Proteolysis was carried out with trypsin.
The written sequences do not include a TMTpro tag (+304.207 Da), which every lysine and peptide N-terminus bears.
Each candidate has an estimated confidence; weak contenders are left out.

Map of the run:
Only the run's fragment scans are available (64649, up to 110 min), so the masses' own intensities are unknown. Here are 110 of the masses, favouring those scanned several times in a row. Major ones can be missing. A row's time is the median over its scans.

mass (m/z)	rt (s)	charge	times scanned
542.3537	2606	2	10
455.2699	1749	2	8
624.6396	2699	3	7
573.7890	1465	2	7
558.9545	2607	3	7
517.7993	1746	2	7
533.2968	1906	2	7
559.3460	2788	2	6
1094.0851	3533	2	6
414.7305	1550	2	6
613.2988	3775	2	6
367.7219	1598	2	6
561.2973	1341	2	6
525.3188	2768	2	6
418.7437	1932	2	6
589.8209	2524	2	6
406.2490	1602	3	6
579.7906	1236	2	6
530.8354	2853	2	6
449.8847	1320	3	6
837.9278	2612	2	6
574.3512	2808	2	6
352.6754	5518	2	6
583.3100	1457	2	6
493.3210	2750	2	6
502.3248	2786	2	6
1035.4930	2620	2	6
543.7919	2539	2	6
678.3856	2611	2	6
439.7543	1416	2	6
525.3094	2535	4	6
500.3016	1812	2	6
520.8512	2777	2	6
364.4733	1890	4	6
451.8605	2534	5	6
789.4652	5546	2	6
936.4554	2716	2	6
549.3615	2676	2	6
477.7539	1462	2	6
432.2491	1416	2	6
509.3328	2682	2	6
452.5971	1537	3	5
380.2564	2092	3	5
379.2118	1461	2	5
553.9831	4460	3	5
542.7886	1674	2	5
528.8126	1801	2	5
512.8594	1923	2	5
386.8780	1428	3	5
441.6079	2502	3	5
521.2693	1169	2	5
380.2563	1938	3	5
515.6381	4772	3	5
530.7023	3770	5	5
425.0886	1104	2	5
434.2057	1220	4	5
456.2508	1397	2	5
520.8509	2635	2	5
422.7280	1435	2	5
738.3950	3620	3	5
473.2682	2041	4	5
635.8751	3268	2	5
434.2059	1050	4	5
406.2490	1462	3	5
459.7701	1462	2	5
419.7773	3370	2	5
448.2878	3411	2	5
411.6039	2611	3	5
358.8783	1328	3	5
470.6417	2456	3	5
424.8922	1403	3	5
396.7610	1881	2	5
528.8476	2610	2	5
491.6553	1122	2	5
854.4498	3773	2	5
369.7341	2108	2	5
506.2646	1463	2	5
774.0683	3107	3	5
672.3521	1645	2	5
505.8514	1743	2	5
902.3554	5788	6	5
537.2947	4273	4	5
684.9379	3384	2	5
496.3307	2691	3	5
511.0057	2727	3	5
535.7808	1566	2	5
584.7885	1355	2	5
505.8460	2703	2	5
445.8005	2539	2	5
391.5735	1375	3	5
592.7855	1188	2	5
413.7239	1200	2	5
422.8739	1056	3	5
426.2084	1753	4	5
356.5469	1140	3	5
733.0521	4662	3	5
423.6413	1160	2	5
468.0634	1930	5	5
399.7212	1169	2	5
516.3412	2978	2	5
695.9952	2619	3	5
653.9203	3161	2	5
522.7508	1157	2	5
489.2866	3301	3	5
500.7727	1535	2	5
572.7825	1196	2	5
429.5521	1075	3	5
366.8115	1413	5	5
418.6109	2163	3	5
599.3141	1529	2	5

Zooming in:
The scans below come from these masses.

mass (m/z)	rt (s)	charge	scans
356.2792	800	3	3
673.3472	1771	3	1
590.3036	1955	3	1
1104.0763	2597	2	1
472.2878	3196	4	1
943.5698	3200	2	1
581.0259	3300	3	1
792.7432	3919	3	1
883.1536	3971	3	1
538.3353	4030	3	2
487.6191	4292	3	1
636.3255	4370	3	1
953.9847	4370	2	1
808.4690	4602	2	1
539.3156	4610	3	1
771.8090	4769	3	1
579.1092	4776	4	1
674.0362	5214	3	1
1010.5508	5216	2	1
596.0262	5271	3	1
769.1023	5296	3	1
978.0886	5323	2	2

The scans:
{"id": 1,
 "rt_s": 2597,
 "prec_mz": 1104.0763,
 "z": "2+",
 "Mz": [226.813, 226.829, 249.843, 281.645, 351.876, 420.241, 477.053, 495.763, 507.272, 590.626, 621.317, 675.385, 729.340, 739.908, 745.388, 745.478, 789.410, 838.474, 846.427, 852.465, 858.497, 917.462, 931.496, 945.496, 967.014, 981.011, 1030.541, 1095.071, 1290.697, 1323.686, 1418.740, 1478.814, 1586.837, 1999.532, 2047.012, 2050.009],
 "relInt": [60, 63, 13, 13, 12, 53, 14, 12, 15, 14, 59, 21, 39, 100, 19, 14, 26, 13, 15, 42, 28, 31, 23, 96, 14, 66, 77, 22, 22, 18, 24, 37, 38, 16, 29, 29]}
Matches:
  DSNPAGAKEPQGEAVE (99%)
Explained peaks:
420.241 → b1
507.272 → b2
621.317 → b3
675.385 → b8++
729.340 → y7
739.908 → b9++
745.388 → y12++
789.410 → b5
846.427 → b6
852.465 → b11++
858.497 → internal PAGAKE
917.462 → b7
945.496 → b13++
981.011 → b14++
1030.541 → b15++
1095.071 → prec-H2O++
1290.697 → y9
1418.740 → y11
1478.814 → b9
1586.837 → y13

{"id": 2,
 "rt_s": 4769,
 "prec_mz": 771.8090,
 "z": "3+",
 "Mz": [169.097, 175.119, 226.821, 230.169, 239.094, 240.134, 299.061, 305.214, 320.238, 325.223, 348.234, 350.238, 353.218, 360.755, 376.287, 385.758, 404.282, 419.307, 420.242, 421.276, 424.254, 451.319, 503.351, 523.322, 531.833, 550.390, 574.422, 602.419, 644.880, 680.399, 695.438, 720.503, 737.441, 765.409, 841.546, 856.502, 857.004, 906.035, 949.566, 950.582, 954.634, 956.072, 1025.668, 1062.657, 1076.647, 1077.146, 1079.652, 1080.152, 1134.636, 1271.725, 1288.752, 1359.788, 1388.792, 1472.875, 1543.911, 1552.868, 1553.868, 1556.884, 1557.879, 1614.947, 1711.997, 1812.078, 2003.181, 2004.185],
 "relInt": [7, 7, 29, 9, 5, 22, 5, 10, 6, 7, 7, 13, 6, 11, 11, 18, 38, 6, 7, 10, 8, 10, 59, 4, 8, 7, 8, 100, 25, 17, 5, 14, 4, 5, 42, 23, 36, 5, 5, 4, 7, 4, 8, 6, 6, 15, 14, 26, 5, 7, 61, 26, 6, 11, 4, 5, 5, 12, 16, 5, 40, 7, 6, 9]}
Matches:
  VVVPAAIAPEINDKIR (99%)
Explained peaks:
169.097 → internal PA
175.119 → y1
240.134 → internal PAA
305.214 → tag ion
353.218 → internal PAAI
360.755 → y3++
376.287 → a1
404.282 → b1
424.254 → internal PAAIA
503.351 → b2
523.322 → y6-NH3++
531.833 → y6++
574.422 → a3
602.419 → b3
644.880 → y8++
680.399 → y9++
720.503 → y3
841.546 → b6
856.502 → y13++
857.004 → y13++ M+1
906.035 → y14++
949.566 → y5
954.634 → b7
1025.668 → b8
1062.657 → y6
1271.725 → y8-NH3
1288.752 → y8
1359.788 → y9
1472.875 → y10
1543.911 → y11
1614.947 → y12
1711.997 → y13

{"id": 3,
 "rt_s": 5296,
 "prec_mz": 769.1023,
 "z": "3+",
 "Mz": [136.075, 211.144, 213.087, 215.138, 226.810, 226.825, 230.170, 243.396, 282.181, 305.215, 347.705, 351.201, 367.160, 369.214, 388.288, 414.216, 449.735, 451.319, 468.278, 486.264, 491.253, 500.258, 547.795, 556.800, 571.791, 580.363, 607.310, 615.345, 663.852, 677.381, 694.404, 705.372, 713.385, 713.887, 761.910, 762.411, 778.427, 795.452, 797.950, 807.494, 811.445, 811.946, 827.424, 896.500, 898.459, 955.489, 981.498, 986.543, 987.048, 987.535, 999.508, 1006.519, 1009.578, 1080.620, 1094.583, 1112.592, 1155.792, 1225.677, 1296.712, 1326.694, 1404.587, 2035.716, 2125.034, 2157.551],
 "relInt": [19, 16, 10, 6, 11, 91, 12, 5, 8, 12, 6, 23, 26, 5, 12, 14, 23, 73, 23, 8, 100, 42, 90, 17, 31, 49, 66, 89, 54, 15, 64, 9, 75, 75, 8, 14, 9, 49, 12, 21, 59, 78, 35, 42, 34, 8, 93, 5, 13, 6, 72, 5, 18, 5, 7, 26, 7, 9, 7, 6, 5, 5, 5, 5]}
Matches:
  YFPDATILALTTNEK (99%)
Explained peaks:
136.075 → imm(Y)
213.087 → internal PD
215.138 → internal TI
305.215 → tag ion
347.705 → y3++
451.319 → y1
468.278 → b1
580.363 → y2
615.345 → b2
677.381 → y3-NH3
694.404 → y3
778.427 → y4-NH3
795.452 → y4
827.424 → b4
896.500 → y5
898.459 → b5
981.498 → b6-H2O
999.508 → b6
1009.578 → y6
1080.620 → y7
1094.583 → b7-H2O
1112.592 → b7
1225.677 → b8
1296.712 → b9

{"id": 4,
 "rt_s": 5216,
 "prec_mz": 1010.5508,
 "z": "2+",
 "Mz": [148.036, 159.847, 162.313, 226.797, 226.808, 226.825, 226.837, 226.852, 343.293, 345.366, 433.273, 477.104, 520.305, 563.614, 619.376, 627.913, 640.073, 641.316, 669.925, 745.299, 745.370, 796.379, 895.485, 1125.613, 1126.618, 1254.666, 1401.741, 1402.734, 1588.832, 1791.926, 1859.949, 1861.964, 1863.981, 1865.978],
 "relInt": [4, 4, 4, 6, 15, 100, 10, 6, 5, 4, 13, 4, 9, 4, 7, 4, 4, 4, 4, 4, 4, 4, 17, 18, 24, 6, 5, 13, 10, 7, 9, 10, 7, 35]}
Matches:
  QSVFEPGNIAQWIAR (90%)
Explained peaks:
433.273 → b1
520.305 → b2
619.376 → b3
895.485 → b5
1125.613 → y10
1126.618 → y10 M+1
1254.666 → y11
1401.741 → y12

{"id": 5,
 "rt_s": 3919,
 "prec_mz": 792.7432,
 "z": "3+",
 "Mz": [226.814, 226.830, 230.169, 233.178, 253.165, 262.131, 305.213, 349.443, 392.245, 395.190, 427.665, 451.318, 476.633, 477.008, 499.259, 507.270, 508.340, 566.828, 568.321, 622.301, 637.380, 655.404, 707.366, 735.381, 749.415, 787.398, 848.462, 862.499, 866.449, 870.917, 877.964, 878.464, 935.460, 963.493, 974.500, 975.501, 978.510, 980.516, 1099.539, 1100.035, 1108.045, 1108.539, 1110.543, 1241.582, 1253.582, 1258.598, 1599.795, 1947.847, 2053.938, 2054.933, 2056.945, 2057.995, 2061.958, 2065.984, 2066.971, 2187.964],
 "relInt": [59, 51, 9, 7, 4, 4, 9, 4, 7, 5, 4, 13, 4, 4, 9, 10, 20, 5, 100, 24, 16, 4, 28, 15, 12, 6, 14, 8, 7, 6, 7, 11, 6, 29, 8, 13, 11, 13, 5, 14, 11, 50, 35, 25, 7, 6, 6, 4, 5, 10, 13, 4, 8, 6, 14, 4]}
Matches:
  SDDLLDYDIRNDEGK (99%)
Explained peaks:
305.213 → tag ion
392.245 → b1
451.318 → y1
499.259 → internal DIRN
507.270 → b2
508.340 → y2
568.321 → y7++
622.301 → b3
637.380 → y3
707.366 → y9++
735.381 → b4
848.462 → b5
866.449 → y5
877.964 → y12++
878.464 → y12++ M+1
963.493 → b6
1108.539 → b7-H2O
1241.582 → b8

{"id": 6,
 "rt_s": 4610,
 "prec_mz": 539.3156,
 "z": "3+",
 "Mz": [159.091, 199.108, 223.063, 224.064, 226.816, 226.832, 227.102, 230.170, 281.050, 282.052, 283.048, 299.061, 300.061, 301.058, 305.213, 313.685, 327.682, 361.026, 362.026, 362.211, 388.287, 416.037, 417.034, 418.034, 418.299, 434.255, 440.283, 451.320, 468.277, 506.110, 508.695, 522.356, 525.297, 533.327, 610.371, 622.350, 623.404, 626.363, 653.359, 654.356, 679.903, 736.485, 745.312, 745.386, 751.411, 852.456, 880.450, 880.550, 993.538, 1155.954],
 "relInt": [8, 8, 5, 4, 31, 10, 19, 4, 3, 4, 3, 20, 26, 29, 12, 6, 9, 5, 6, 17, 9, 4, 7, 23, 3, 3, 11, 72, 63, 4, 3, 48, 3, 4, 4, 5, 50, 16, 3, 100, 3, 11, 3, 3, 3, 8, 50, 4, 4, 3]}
Matches:
  YWPELTAK (99%)
Explained peaks:
159.091 → imm(W)
199.108 → internal PE-CO
227.102 → internal PE
305.213 → tag ion
440.283 → a1
451.320 → y1
468.277 → b1
522.356 → y2
623.404 → y3
626.363 → a2
654.356 → b2
736.485 → y4
751.411 → b3
852.456 → a4
880.450 → b4
993.538 → b5

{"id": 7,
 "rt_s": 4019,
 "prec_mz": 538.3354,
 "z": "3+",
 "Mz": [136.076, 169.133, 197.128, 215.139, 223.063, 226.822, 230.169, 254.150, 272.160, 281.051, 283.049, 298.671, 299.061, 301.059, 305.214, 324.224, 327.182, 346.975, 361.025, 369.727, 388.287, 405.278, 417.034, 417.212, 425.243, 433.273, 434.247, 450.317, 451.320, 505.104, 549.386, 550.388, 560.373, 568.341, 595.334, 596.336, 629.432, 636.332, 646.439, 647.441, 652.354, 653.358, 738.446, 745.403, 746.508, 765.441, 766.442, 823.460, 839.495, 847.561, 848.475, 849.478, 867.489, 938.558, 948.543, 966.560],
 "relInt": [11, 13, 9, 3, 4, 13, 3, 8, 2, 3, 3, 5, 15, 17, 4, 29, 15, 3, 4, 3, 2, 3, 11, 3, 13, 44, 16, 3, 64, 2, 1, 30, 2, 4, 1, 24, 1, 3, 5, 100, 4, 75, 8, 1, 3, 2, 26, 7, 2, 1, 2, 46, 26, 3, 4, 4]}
Matches:
  QYGITVPVK (99%)
Explained peaks:
136.076 → imm(Y)
169.133 → internal VP-CO
197.128 → internal VP
215.139 → internal IT
254.150 → internal GIT-H2O
272.160 → internal GIT
305.214 → tag ion
324.224 → y3++
405.278 → a1
433.273 → b1
451.320 → y1
550.388 → y2
568.341 → a2
596.336 → b2
629.432 → y3-H2O
636.332 → b3-NH3
647.441 → y3
653.358 → b3
738.446 → a4
746.508 → y4
766.442 → b4
839.495 → a5
847.561 → y5
849.478 → b5-H2O
867.489 → b5
938.558 → a6
948.543 → b6-H2O
966.560 → b6

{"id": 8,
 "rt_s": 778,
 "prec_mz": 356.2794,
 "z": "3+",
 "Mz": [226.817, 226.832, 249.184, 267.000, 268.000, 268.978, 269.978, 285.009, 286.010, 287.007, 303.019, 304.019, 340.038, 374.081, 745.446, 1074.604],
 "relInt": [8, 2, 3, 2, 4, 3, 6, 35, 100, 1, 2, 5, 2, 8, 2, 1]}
Matches: no confident match

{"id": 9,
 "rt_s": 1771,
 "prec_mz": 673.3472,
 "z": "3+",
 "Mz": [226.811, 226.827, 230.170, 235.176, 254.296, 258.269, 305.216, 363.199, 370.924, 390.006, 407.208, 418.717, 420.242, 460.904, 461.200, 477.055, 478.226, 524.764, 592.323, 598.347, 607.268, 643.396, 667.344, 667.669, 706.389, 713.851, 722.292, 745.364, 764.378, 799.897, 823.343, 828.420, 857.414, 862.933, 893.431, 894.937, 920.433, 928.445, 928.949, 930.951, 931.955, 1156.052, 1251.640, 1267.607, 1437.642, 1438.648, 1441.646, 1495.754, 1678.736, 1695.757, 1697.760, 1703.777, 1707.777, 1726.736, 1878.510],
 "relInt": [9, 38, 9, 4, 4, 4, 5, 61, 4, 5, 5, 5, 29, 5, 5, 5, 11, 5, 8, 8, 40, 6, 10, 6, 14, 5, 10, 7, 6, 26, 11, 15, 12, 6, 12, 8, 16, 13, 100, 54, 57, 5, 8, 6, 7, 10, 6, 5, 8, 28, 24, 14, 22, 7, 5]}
Matches:
  DATGNKTDEDSTR (99%)
Explained peaks:
305.216 → tag ion
363.199 → y3
420.242 → b1
461.200 → y4-NH3
478.226 → y4
592.323 → b3
598.347 → b6++
607.268 → y5
667.344 → prec-H2O+++
667.669 → prec-NH3+++
706.389 → b8++
713.851 → y10++
722.292 → y6
764.378 → y11++
799.897 → y12++
823.343 → y7
828.420 → b10++
862.933 → b11-H2O++

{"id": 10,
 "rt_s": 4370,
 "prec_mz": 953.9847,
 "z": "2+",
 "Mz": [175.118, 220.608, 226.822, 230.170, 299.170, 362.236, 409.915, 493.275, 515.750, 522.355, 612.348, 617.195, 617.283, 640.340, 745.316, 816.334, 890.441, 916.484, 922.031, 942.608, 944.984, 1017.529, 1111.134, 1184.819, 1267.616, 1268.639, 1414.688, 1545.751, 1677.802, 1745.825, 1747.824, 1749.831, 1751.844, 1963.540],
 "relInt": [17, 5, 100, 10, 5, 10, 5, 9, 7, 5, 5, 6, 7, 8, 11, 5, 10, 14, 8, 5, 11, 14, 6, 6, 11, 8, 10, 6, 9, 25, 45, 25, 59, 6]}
Matches:
  GMFSYTGLSAAQVDR (90%)
Explained peaks:
175.118 → y1
299.170 → internal AQV
362.236 → b1
493.275 → b2
612.348 → a3
640.340 → b3
890.441 → b5
916.484 → y9
944.984 → prec-H2O++
1017.529 → y10
1267.616 → y12
1414.688 → y13
1545.751 → y14

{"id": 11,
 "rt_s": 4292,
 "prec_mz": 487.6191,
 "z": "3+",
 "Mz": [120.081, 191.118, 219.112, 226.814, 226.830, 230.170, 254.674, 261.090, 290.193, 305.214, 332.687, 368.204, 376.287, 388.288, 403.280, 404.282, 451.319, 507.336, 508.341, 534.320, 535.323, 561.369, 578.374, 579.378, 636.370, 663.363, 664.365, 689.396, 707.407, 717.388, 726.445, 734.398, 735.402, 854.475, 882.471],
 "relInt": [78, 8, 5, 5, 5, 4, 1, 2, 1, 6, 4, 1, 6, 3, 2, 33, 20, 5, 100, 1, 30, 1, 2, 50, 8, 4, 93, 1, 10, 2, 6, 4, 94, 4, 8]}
Matches:
  VMEAFAGK (99%)
Explained peaks:
120.081 → imm(F)
191.118 → internal AF-CO
219.112 → internal AF
254.674 → y2++
261.090 → internal ME
290.193 → y3++
305.214 → tag ion
376.287 → a1
404.282 → b1
451.319 → y1
508.341 → y2
535.323 → b2
561.369 → y3-H2O
579.378 → y3
636.370 → a3
664.365 → b3
707.407 → a4
717.388 → b4-H2O
726.445 → y4
735.402 → b4
854.475 → a5
882.471 → b5

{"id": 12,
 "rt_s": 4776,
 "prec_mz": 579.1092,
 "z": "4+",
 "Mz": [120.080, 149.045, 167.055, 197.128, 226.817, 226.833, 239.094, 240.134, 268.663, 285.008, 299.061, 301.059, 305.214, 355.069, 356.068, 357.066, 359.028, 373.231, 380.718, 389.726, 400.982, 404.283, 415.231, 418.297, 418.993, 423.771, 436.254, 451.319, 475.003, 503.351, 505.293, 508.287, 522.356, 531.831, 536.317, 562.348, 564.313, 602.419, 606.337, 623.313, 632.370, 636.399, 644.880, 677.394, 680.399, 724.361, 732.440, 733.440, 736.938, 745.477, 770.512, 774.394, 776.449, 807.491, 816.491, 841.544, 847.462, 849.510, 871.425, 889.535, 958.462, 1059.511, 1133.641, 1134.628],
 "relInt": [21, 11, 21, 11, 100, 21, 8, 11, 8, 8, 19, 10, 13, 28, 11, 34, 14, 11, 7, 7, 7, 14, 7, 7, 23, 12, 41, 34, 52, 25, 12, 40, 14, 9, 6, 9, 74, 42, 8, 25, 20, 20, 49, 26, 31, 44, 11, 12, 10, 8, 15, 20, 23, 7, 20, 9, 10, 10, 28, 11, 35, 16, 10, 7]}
Same neutral mass as scan 2, in a different charge state and at about the same time. Recurring here: scan 2's b1, b2, b3, b6, y6++, y8++ and y9++.
Matches:
  VVVPAAIAPEINDKIR (99%)
Explained peaks:
305.214 → tag ion
404.283 → b1
503.351 → b2
531.831 → y6++
602.419 → b3
644.880 → y8++
680.399 → y9++
736.938 → y10++
770.512 → b5
841.544 → b6
Probably co-isolated: MQLTSFTDYGLR (3+), giving y4 508.287, b2 564.313, y5 623.313, b3 677.394, y6 724.361, y7 871.425, y8 958.462, y9 1059.511

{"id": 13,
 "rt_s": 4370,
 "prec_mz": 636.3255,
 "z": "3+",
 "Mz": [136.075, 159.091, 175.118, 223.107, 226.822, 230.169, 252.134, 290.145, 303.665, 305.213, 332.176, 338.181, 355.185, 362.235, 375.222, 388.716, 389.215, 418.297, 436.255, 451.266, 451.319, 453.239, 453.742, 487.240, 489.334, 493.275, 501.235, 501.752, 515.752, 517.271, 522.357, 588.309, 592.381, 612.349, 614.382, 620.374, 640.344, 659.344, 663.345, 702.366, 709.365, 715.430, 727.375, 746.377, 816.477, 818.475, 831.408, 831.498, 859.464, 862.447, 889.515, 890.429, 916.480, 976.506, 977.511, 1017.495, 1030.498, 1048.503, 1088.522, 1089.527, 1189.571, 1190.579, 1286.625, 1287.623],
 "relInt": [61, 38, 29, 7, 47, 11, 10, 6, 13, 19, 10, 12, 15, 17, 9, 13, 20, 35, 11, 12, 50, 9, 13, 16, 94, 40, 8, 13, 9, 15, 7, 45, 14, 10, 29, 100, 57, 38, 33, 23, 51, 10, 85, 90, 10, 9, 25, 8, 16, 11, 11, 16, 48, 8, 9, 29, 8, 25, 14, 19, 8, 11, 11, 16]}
Same neutral mass as scan 10, at another charge and at about the same time. Recurring here: that scan's b1, b2, b3, y1 and y9.
Matches:
  GMFSYTGLSAAQVDR (99%)
Explained peaks:
136.075 → imm(Y)
175.118 → y1
290.145 → y2
305.213 → tag ion
362.235 → b1
389.215 → y3
493.275 → b2
517.271 → y4
588.309 → y5
612.349 → a3
640.344 → b3
659.344 → y6
709.365 → b4-H2O
727.375 → b4
746.377 → y7
859.464 → y8
916.480 → y9
1030.498 → b7-H2O
1048.503 → b7
Probably co-isolated: IAMPTAWENHIYR (3+), giving y2 338.181, y3 451.266, b2 489.334, b3 620.374, y5 702.366, b5 818.475, y6 831.408, b6 889.515, y8 1088.522, y9 1189.571, y10 1286.625

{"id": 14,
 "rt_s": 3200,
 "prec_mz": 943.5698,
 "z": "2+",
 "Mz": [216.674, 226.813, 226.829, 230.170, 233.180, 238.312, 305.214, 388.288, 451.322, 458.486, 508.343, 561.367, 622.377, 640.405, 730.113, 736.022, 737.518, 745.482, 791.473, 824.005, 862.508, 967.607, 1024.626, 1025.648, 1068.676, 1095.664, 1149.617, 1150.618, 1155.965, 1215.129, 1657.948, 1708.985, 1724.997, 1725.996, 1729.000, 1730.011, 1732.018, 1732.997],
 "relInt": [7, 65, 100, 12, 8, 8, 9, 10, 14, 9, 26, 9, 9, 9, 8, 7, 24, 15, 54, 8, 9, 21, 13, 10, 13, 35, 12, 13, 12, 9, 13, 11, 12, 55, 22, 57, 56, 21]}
Matches:
  KTEGAPWGK (99%)
Explained peaks:
305.214 → tag ion
451.322 → y1
508.343 → y2
737.518 → b1
791.473 → y4
862.508 → y5
967.607 → b3
1024.626 → b4
1095.664 → b5
1149.617 → y8
1150.618 → y8 M+1

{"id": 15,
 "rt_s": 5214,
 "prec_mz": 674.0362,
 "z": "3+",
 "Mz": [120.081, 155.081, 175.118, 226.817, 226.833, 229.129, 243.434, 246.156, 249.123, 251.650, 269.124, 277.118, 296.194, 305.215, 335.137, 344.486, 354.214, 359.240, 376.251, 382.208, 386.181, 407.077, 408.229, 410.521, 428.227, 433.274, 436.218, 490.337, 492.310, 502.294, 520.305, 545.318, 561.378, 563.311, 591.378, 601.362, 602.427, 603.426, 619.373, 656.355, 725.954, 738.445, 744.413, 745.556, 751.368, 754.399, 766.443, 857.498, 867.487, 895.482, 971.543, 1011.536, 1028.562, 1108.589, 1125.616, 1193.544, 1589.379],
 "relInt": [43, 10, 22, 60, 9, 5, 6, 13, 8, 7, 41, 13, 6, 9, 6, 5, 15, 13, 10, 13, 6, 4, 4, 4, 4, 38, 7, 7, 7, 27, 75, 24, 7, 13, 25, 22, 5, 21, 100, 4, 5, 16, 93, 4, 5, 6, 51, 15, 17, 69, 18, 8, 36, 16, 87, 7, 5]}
The same neutral mass as scan 4, at another charge and at about the same time. Shared peaks include scan 4's b1, b2, b3, b5 and y10.
Matches:
  QSVFEPGNIAQWIAR (99%)
Explained peaks:
120.081 → imm(F)
155.081 → internal PG
175.118 → y1
229.129 → y2-NH3
246.156 → y2
249.123 → internal FE-CO
269.124 → internal PGN
277.118 → internal FE
305.215 → tag ion
359.240 → y3
382.208 → internal PGNI
386.181 → internal AQW
428.227 → internal QWI
433.274 → b1
492.310 → a2
502.294 → b2-H2O
520.305 → b2
545.318 → y4
563.311 → y10++
591.378 → a3
601.362 → b3-H2O
619.373 → b3
656.355 → y5-NH3
738.445 → a4
744.413 → y6
766.443 → b4
857.498 → y7
867.487 → a5
895.482 → b5
971.543 → y8
1011.536 → y9-NH3
1028.562 → y9
1108.589 → y10-NH3
1125.616 → y10

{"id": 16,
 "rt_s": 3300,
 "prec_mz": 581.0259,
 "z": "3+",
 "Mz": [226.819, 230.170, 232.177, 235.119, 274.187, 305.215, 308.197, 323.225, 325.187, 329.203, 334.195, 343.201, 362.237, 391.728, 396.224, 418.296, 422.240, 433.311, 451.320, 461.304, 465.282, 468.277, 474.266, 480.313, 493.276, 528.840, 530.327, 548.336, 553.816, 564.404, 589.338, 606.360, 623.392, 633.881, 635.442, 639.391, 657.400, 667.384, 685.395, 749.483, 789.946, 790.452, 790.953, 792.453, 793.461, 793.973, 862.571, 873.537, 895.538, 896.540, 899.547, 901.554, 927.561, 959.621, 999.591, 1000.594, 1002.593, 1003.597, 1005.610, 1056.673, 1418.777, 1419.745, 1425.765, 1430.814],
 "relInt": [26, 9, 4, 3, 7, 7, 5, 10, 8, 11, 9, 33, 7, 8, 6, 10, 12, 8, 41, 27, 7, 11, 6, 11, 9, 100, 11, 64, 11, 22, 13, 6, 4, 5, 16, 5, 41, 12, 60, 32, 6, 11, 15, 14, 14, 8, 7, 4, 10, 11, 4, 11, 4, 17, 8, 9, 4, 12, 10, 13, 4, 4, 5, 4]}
Matches:
  GVSHPPINALK (99%)
Explained peaks:
235.119 → internal HP
305.215 → tag ion
308.197 → internal PPI
325.187 → internal PIN
334.195 → b4-H2O++
343.201 → b4++
362.237 → b1
391.728 → b5++
396.224 → internal PINA
422.240 → internal PPIN
433.311 → a2
451.320 → y1
461.304 → b2
480.313 → y6++
493.276 → internal PPINA
528.840 → y7++
530.327 → b3-H2O
548.336 → b3
553.816 → b8++
564.404 → y2
589.338 → b9++
606.360 → internal PPINAL
635.442 → y3
657.400 → a4
667.384 → b4-H2O
685.395 → b4
749.483 → y4
862.571 → y5
959.621 → y6
1056.673 → y7

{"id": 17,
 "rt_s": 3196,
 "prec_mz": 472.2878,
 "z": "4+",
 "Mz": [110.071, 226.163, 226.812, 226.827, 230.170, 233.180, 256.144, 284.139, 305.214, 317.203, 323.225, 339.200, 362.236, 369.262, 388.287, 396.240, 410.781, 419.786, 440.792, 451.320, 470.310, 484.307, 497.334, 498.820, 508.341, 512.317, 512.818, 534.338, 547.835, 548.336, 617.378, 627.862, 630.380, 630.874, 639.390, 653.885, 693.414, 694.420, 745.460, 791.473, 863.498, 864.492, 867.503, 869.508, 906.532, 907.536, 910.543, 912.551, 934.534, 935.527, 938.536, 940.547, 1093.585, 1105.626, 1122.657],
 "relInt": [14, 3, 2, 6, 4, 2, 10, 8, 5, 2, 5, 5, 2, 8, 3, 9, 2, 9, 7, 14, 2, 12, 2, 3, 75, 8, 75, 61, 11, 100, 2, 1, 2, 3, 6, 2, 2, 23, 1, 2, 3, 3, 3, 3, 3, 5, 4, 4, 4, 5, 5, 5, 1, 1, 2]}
The same neutral mass as scan 14, in a different charge state and at about the same time. Recurring here: that scan's y1, y2 and y4.
Matches:
  KTEGAPWGK (99%)
Explained peaks:
226.163 → y1++
256.144 → internal PW-CO
284.139 → internal PW
305.214 → tag ion
339.200 → y3-NH3++
369.262 → b1++
396.240 → y4++
410.781 → b2-H2O++
419.786 → b2++
451.320 → y1
484.307 → b3++
508.341 → y2
512.818 → b4++
548.336 → b5++
694.420 → y3
791.473 → y4

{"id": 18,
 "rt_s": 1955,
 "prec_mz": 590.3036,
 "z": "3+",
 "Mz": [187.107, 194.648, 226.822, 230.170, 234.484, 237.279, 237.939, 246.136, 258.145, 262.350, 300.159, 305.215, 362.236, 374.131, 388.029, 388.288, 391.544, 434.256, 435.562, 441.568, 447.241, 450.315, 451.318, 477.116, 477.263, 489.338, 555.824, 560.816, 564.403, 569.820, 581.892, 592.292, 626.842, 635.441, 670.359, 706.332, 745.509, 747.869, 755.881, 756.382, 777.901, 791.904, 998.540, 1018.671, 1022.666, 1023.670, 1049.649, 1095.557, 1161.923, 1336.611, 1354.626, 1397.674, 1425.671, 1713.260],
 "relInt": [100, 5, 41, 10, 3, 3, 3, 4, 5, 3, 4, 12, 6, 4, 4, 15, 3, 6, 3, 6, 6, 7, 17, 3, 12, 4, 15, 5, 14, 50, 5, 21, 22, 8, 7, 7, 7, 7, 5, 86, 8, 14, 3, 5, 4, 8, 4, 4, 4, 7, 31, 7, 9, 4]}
Matches:
  GDDNKNSGDAPA (99%)
Explained peaks:
187.107 → y2
258.145 → y3
305.215 → tag ion
362.236 → b1
374.131 → internal NSGD
477.263 → b2
560.816 → b5-H2O++
569.820 → b5++
592.292 → b3
626.842 → b6++
670.359 → b7++
706.332 → b4
747.869 → b9-NH3++
756.382 → b9++
791.904 → b10++

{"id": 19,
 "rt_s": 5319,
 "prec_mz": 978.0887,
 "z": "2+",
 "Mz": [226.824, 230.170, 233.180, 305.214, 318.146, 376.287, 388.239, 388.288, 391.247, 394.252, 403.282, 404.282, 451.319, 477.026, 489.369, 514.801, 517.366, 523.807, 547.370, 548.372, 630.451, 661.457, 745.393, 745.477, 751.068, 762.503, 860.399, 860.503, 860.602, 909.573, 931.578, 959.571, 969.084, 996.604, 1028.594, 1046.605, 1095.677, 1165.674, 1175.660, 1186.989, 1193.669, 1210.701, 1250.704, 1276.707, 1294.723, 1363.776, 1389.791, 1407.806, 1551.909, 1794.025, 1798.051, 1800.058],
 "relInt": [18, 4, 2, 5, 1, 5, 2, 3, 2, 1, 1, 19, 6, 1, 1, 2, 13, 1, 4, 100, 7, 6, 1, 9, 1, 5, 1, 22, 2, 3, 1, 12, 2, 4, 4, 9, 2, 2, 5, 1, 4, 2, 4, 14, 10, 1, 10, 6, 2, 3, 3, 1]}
Matches:
  VLLDDVSFTIPK (99%)
Explained peaks:
305.214 → tag ion
376.287 → a1
404.282 → b1
451.319 → y1
489.369 → a2
517.366 → b2
548.372 → y2
630.451 → b3
661.457 → y3
745.477 → b4
762.503 → y4
860.503 → b5
909.573 → y5
931.578 → a6
959.571 → b6
969.084 → prec-H2O++
996.604 → y6
1028.594 → b7-H2O
1046.605 → b7
1095.677 → y7
1165.674 → a8
1175.660 → b8-H2O
1193.669 → b8
1210.701 → y8
1276.707 → b9-H2O
1294.723 → b9
1389.791 → b10-H2O
1407.806 → b10

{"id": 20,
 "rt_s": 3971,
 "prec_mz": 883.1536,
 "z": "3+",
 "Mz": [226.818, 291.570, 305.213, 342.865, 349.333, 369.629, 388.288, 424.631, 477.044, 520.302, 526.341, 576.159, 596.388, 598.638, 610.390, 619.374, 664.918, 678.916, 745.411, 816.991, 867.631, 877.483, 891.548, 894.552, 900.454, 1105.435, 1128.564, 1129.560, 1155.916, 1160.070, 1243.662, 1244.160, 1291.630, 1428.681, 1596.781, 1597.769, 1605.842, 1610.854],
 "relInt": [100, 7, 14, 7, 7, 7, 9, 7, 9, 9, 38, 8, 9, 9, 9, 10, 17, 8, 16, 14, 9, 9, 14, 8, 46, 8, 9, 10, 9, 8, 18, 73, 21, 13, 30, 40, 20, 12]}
Matches:
  SQVKPAHYLDQSLFYSR (99%)
Explained peaks:
305.213 → tag ion
520.302 → b2
526.341 → b4++
610.390 → b6++
619.374 → b3
678.916 → b7++
816.991 → b9++
877.483 → prec-NH3+++
900.454 → y7
1128.564 → y9
1129.560 → y9 M+1
1291.630 → y10
1428.681 → y11
1596.781 → y13

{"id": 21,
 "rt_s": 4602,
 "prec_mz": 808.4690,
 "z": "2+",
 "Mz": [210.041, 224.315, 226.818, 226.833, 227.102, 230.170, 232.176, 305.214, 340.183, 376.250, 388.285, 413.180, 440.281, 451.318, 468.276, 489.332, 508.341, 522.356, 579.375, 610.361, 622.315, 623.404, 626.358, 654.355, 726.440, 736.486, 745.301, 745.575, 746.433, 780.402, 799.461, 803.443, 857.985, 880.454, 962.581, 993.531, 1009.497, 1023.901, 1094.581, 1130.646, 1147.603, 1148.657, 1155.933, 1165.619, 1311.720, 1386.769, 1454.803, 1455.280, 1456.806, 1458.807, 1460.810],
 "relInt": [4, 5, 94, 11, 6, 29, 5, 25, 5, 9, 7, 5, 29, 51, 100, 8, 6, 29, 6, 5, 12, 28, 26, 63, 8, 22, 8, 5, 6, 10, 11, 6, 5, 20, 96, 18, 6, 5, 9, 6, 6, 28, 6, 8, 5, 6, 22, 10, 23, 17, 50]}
The same neutral mass as scan 6, at another charge and at about the same time. Shared peaks include scan 6's b1, b2, b4, b5, y1, y2, y3 and y4.
Matches:
  YWPELTAK (99%)
Explained peaks:
227.102 → internal PE
305.214 → tag ion
340.183 → internal PEL
413.180 → internal WPE
440.281 → a1
451.318 → y1
468.276 → b1
522.356 → y2
623.404 → y3
626.358 → a2
654.355 → b2
736.486 → y4
799.461 → prec-H2O++
880.454 → b4
962.581 → y6
993.531 → b5
1094.581 → b6
1130.646 → y7-H2O
1147.603 → b7-H2O
1148.657 → y7
1165.619 → b7

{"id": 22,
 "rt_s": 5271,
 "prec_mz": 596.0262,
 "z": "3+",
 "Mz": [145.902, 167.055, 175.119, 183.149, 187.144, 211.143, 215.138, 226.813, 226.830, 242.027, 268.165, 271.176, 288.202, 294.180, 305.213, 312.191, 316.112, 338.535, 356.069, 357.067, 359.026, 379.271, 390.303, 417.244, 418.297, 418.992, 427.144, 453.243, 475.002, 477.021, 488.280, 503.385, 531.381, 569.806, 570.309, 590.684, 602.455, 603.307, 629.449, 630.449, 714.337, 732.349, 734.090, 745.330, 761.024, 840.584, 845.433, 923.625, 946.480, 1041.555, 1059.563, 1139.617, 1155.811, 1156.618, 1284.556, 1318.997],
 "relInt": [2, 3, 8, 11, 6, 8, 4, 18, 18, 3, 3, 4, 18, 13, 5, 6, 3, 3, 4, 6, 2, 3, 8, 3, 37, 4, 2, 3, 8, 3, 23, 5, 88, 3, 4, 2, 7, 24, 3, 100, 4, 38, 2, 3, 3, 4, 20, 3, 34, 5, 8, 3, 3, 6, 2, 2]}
Matches:
  ILVPLTIEDAQ(+0.98)IR (99%)
Explained peaks:
175.119 → y1
183.149 → internal PL-CO
187.144 → internal LT-CO
211.143 → internal PL
215.138 → internal LT
271.176 → y2-NH3
288.202 → y2
294.180 → internal PLT-H2O
305.213 → tag ion
312.191 → internal PLT
316.112 → internal EDA
390.303 → a1
417.244 → y3
418.297 → b1
488.280 → y4
503.385 → a2
531.381 → b2
569.806 → y10-H2O++
570.309 → y10-H2O++ M+1
602.455 → a3
603.307 → y5
630.449 → b3
714.337 → y6-H2O
732.349 → y6
840.584 → b5
845.433 → y7
923.625 → b6-H2O
946.480 → y8
1041.555 → y9-H2O
1059.563 → y9
1156.618 → y10

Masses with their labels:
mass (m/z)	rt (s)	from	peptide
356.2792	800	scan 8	not assigned
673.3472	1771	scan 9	DATGNKTDEDSTR
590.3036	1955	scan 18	GDDNKNSGDAPA
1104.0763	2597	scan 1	DSNPAGAKEPQGEAVE
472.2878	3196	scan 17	KTEGAPWGK
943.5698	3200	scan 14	KTEGAPWGK
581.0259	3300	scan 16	GVSHPPINALK
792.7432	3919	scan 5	SDDLLDYDIRNDEGK
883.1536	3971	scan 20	SQVKPAHYLDQSLFYSR
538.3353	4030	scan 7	QYGITVPVK
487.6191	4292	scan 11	VMEAFAGK
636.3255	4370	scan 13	GMFSYTGLSAAQVDR
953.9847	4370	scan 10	GMFSYTGLSAAQVDR
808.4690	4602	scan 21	YWPELTAK
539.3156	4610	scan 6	YWPELTAK
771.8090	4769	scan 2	VVVPAAIAPEINDKIR
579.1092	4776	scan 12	VVVPAAIAPEINDKIR
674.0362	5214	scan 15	QSVFEPGNIAQWIAR
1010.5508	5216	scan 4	QSVFEPGNIAQWIAR
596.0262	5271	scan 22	ILVPLTIEDAQ(+0.98)IR
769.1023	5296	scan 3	YFPDATILALTTNEK
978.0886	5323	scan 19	VLLDDVSFTIPK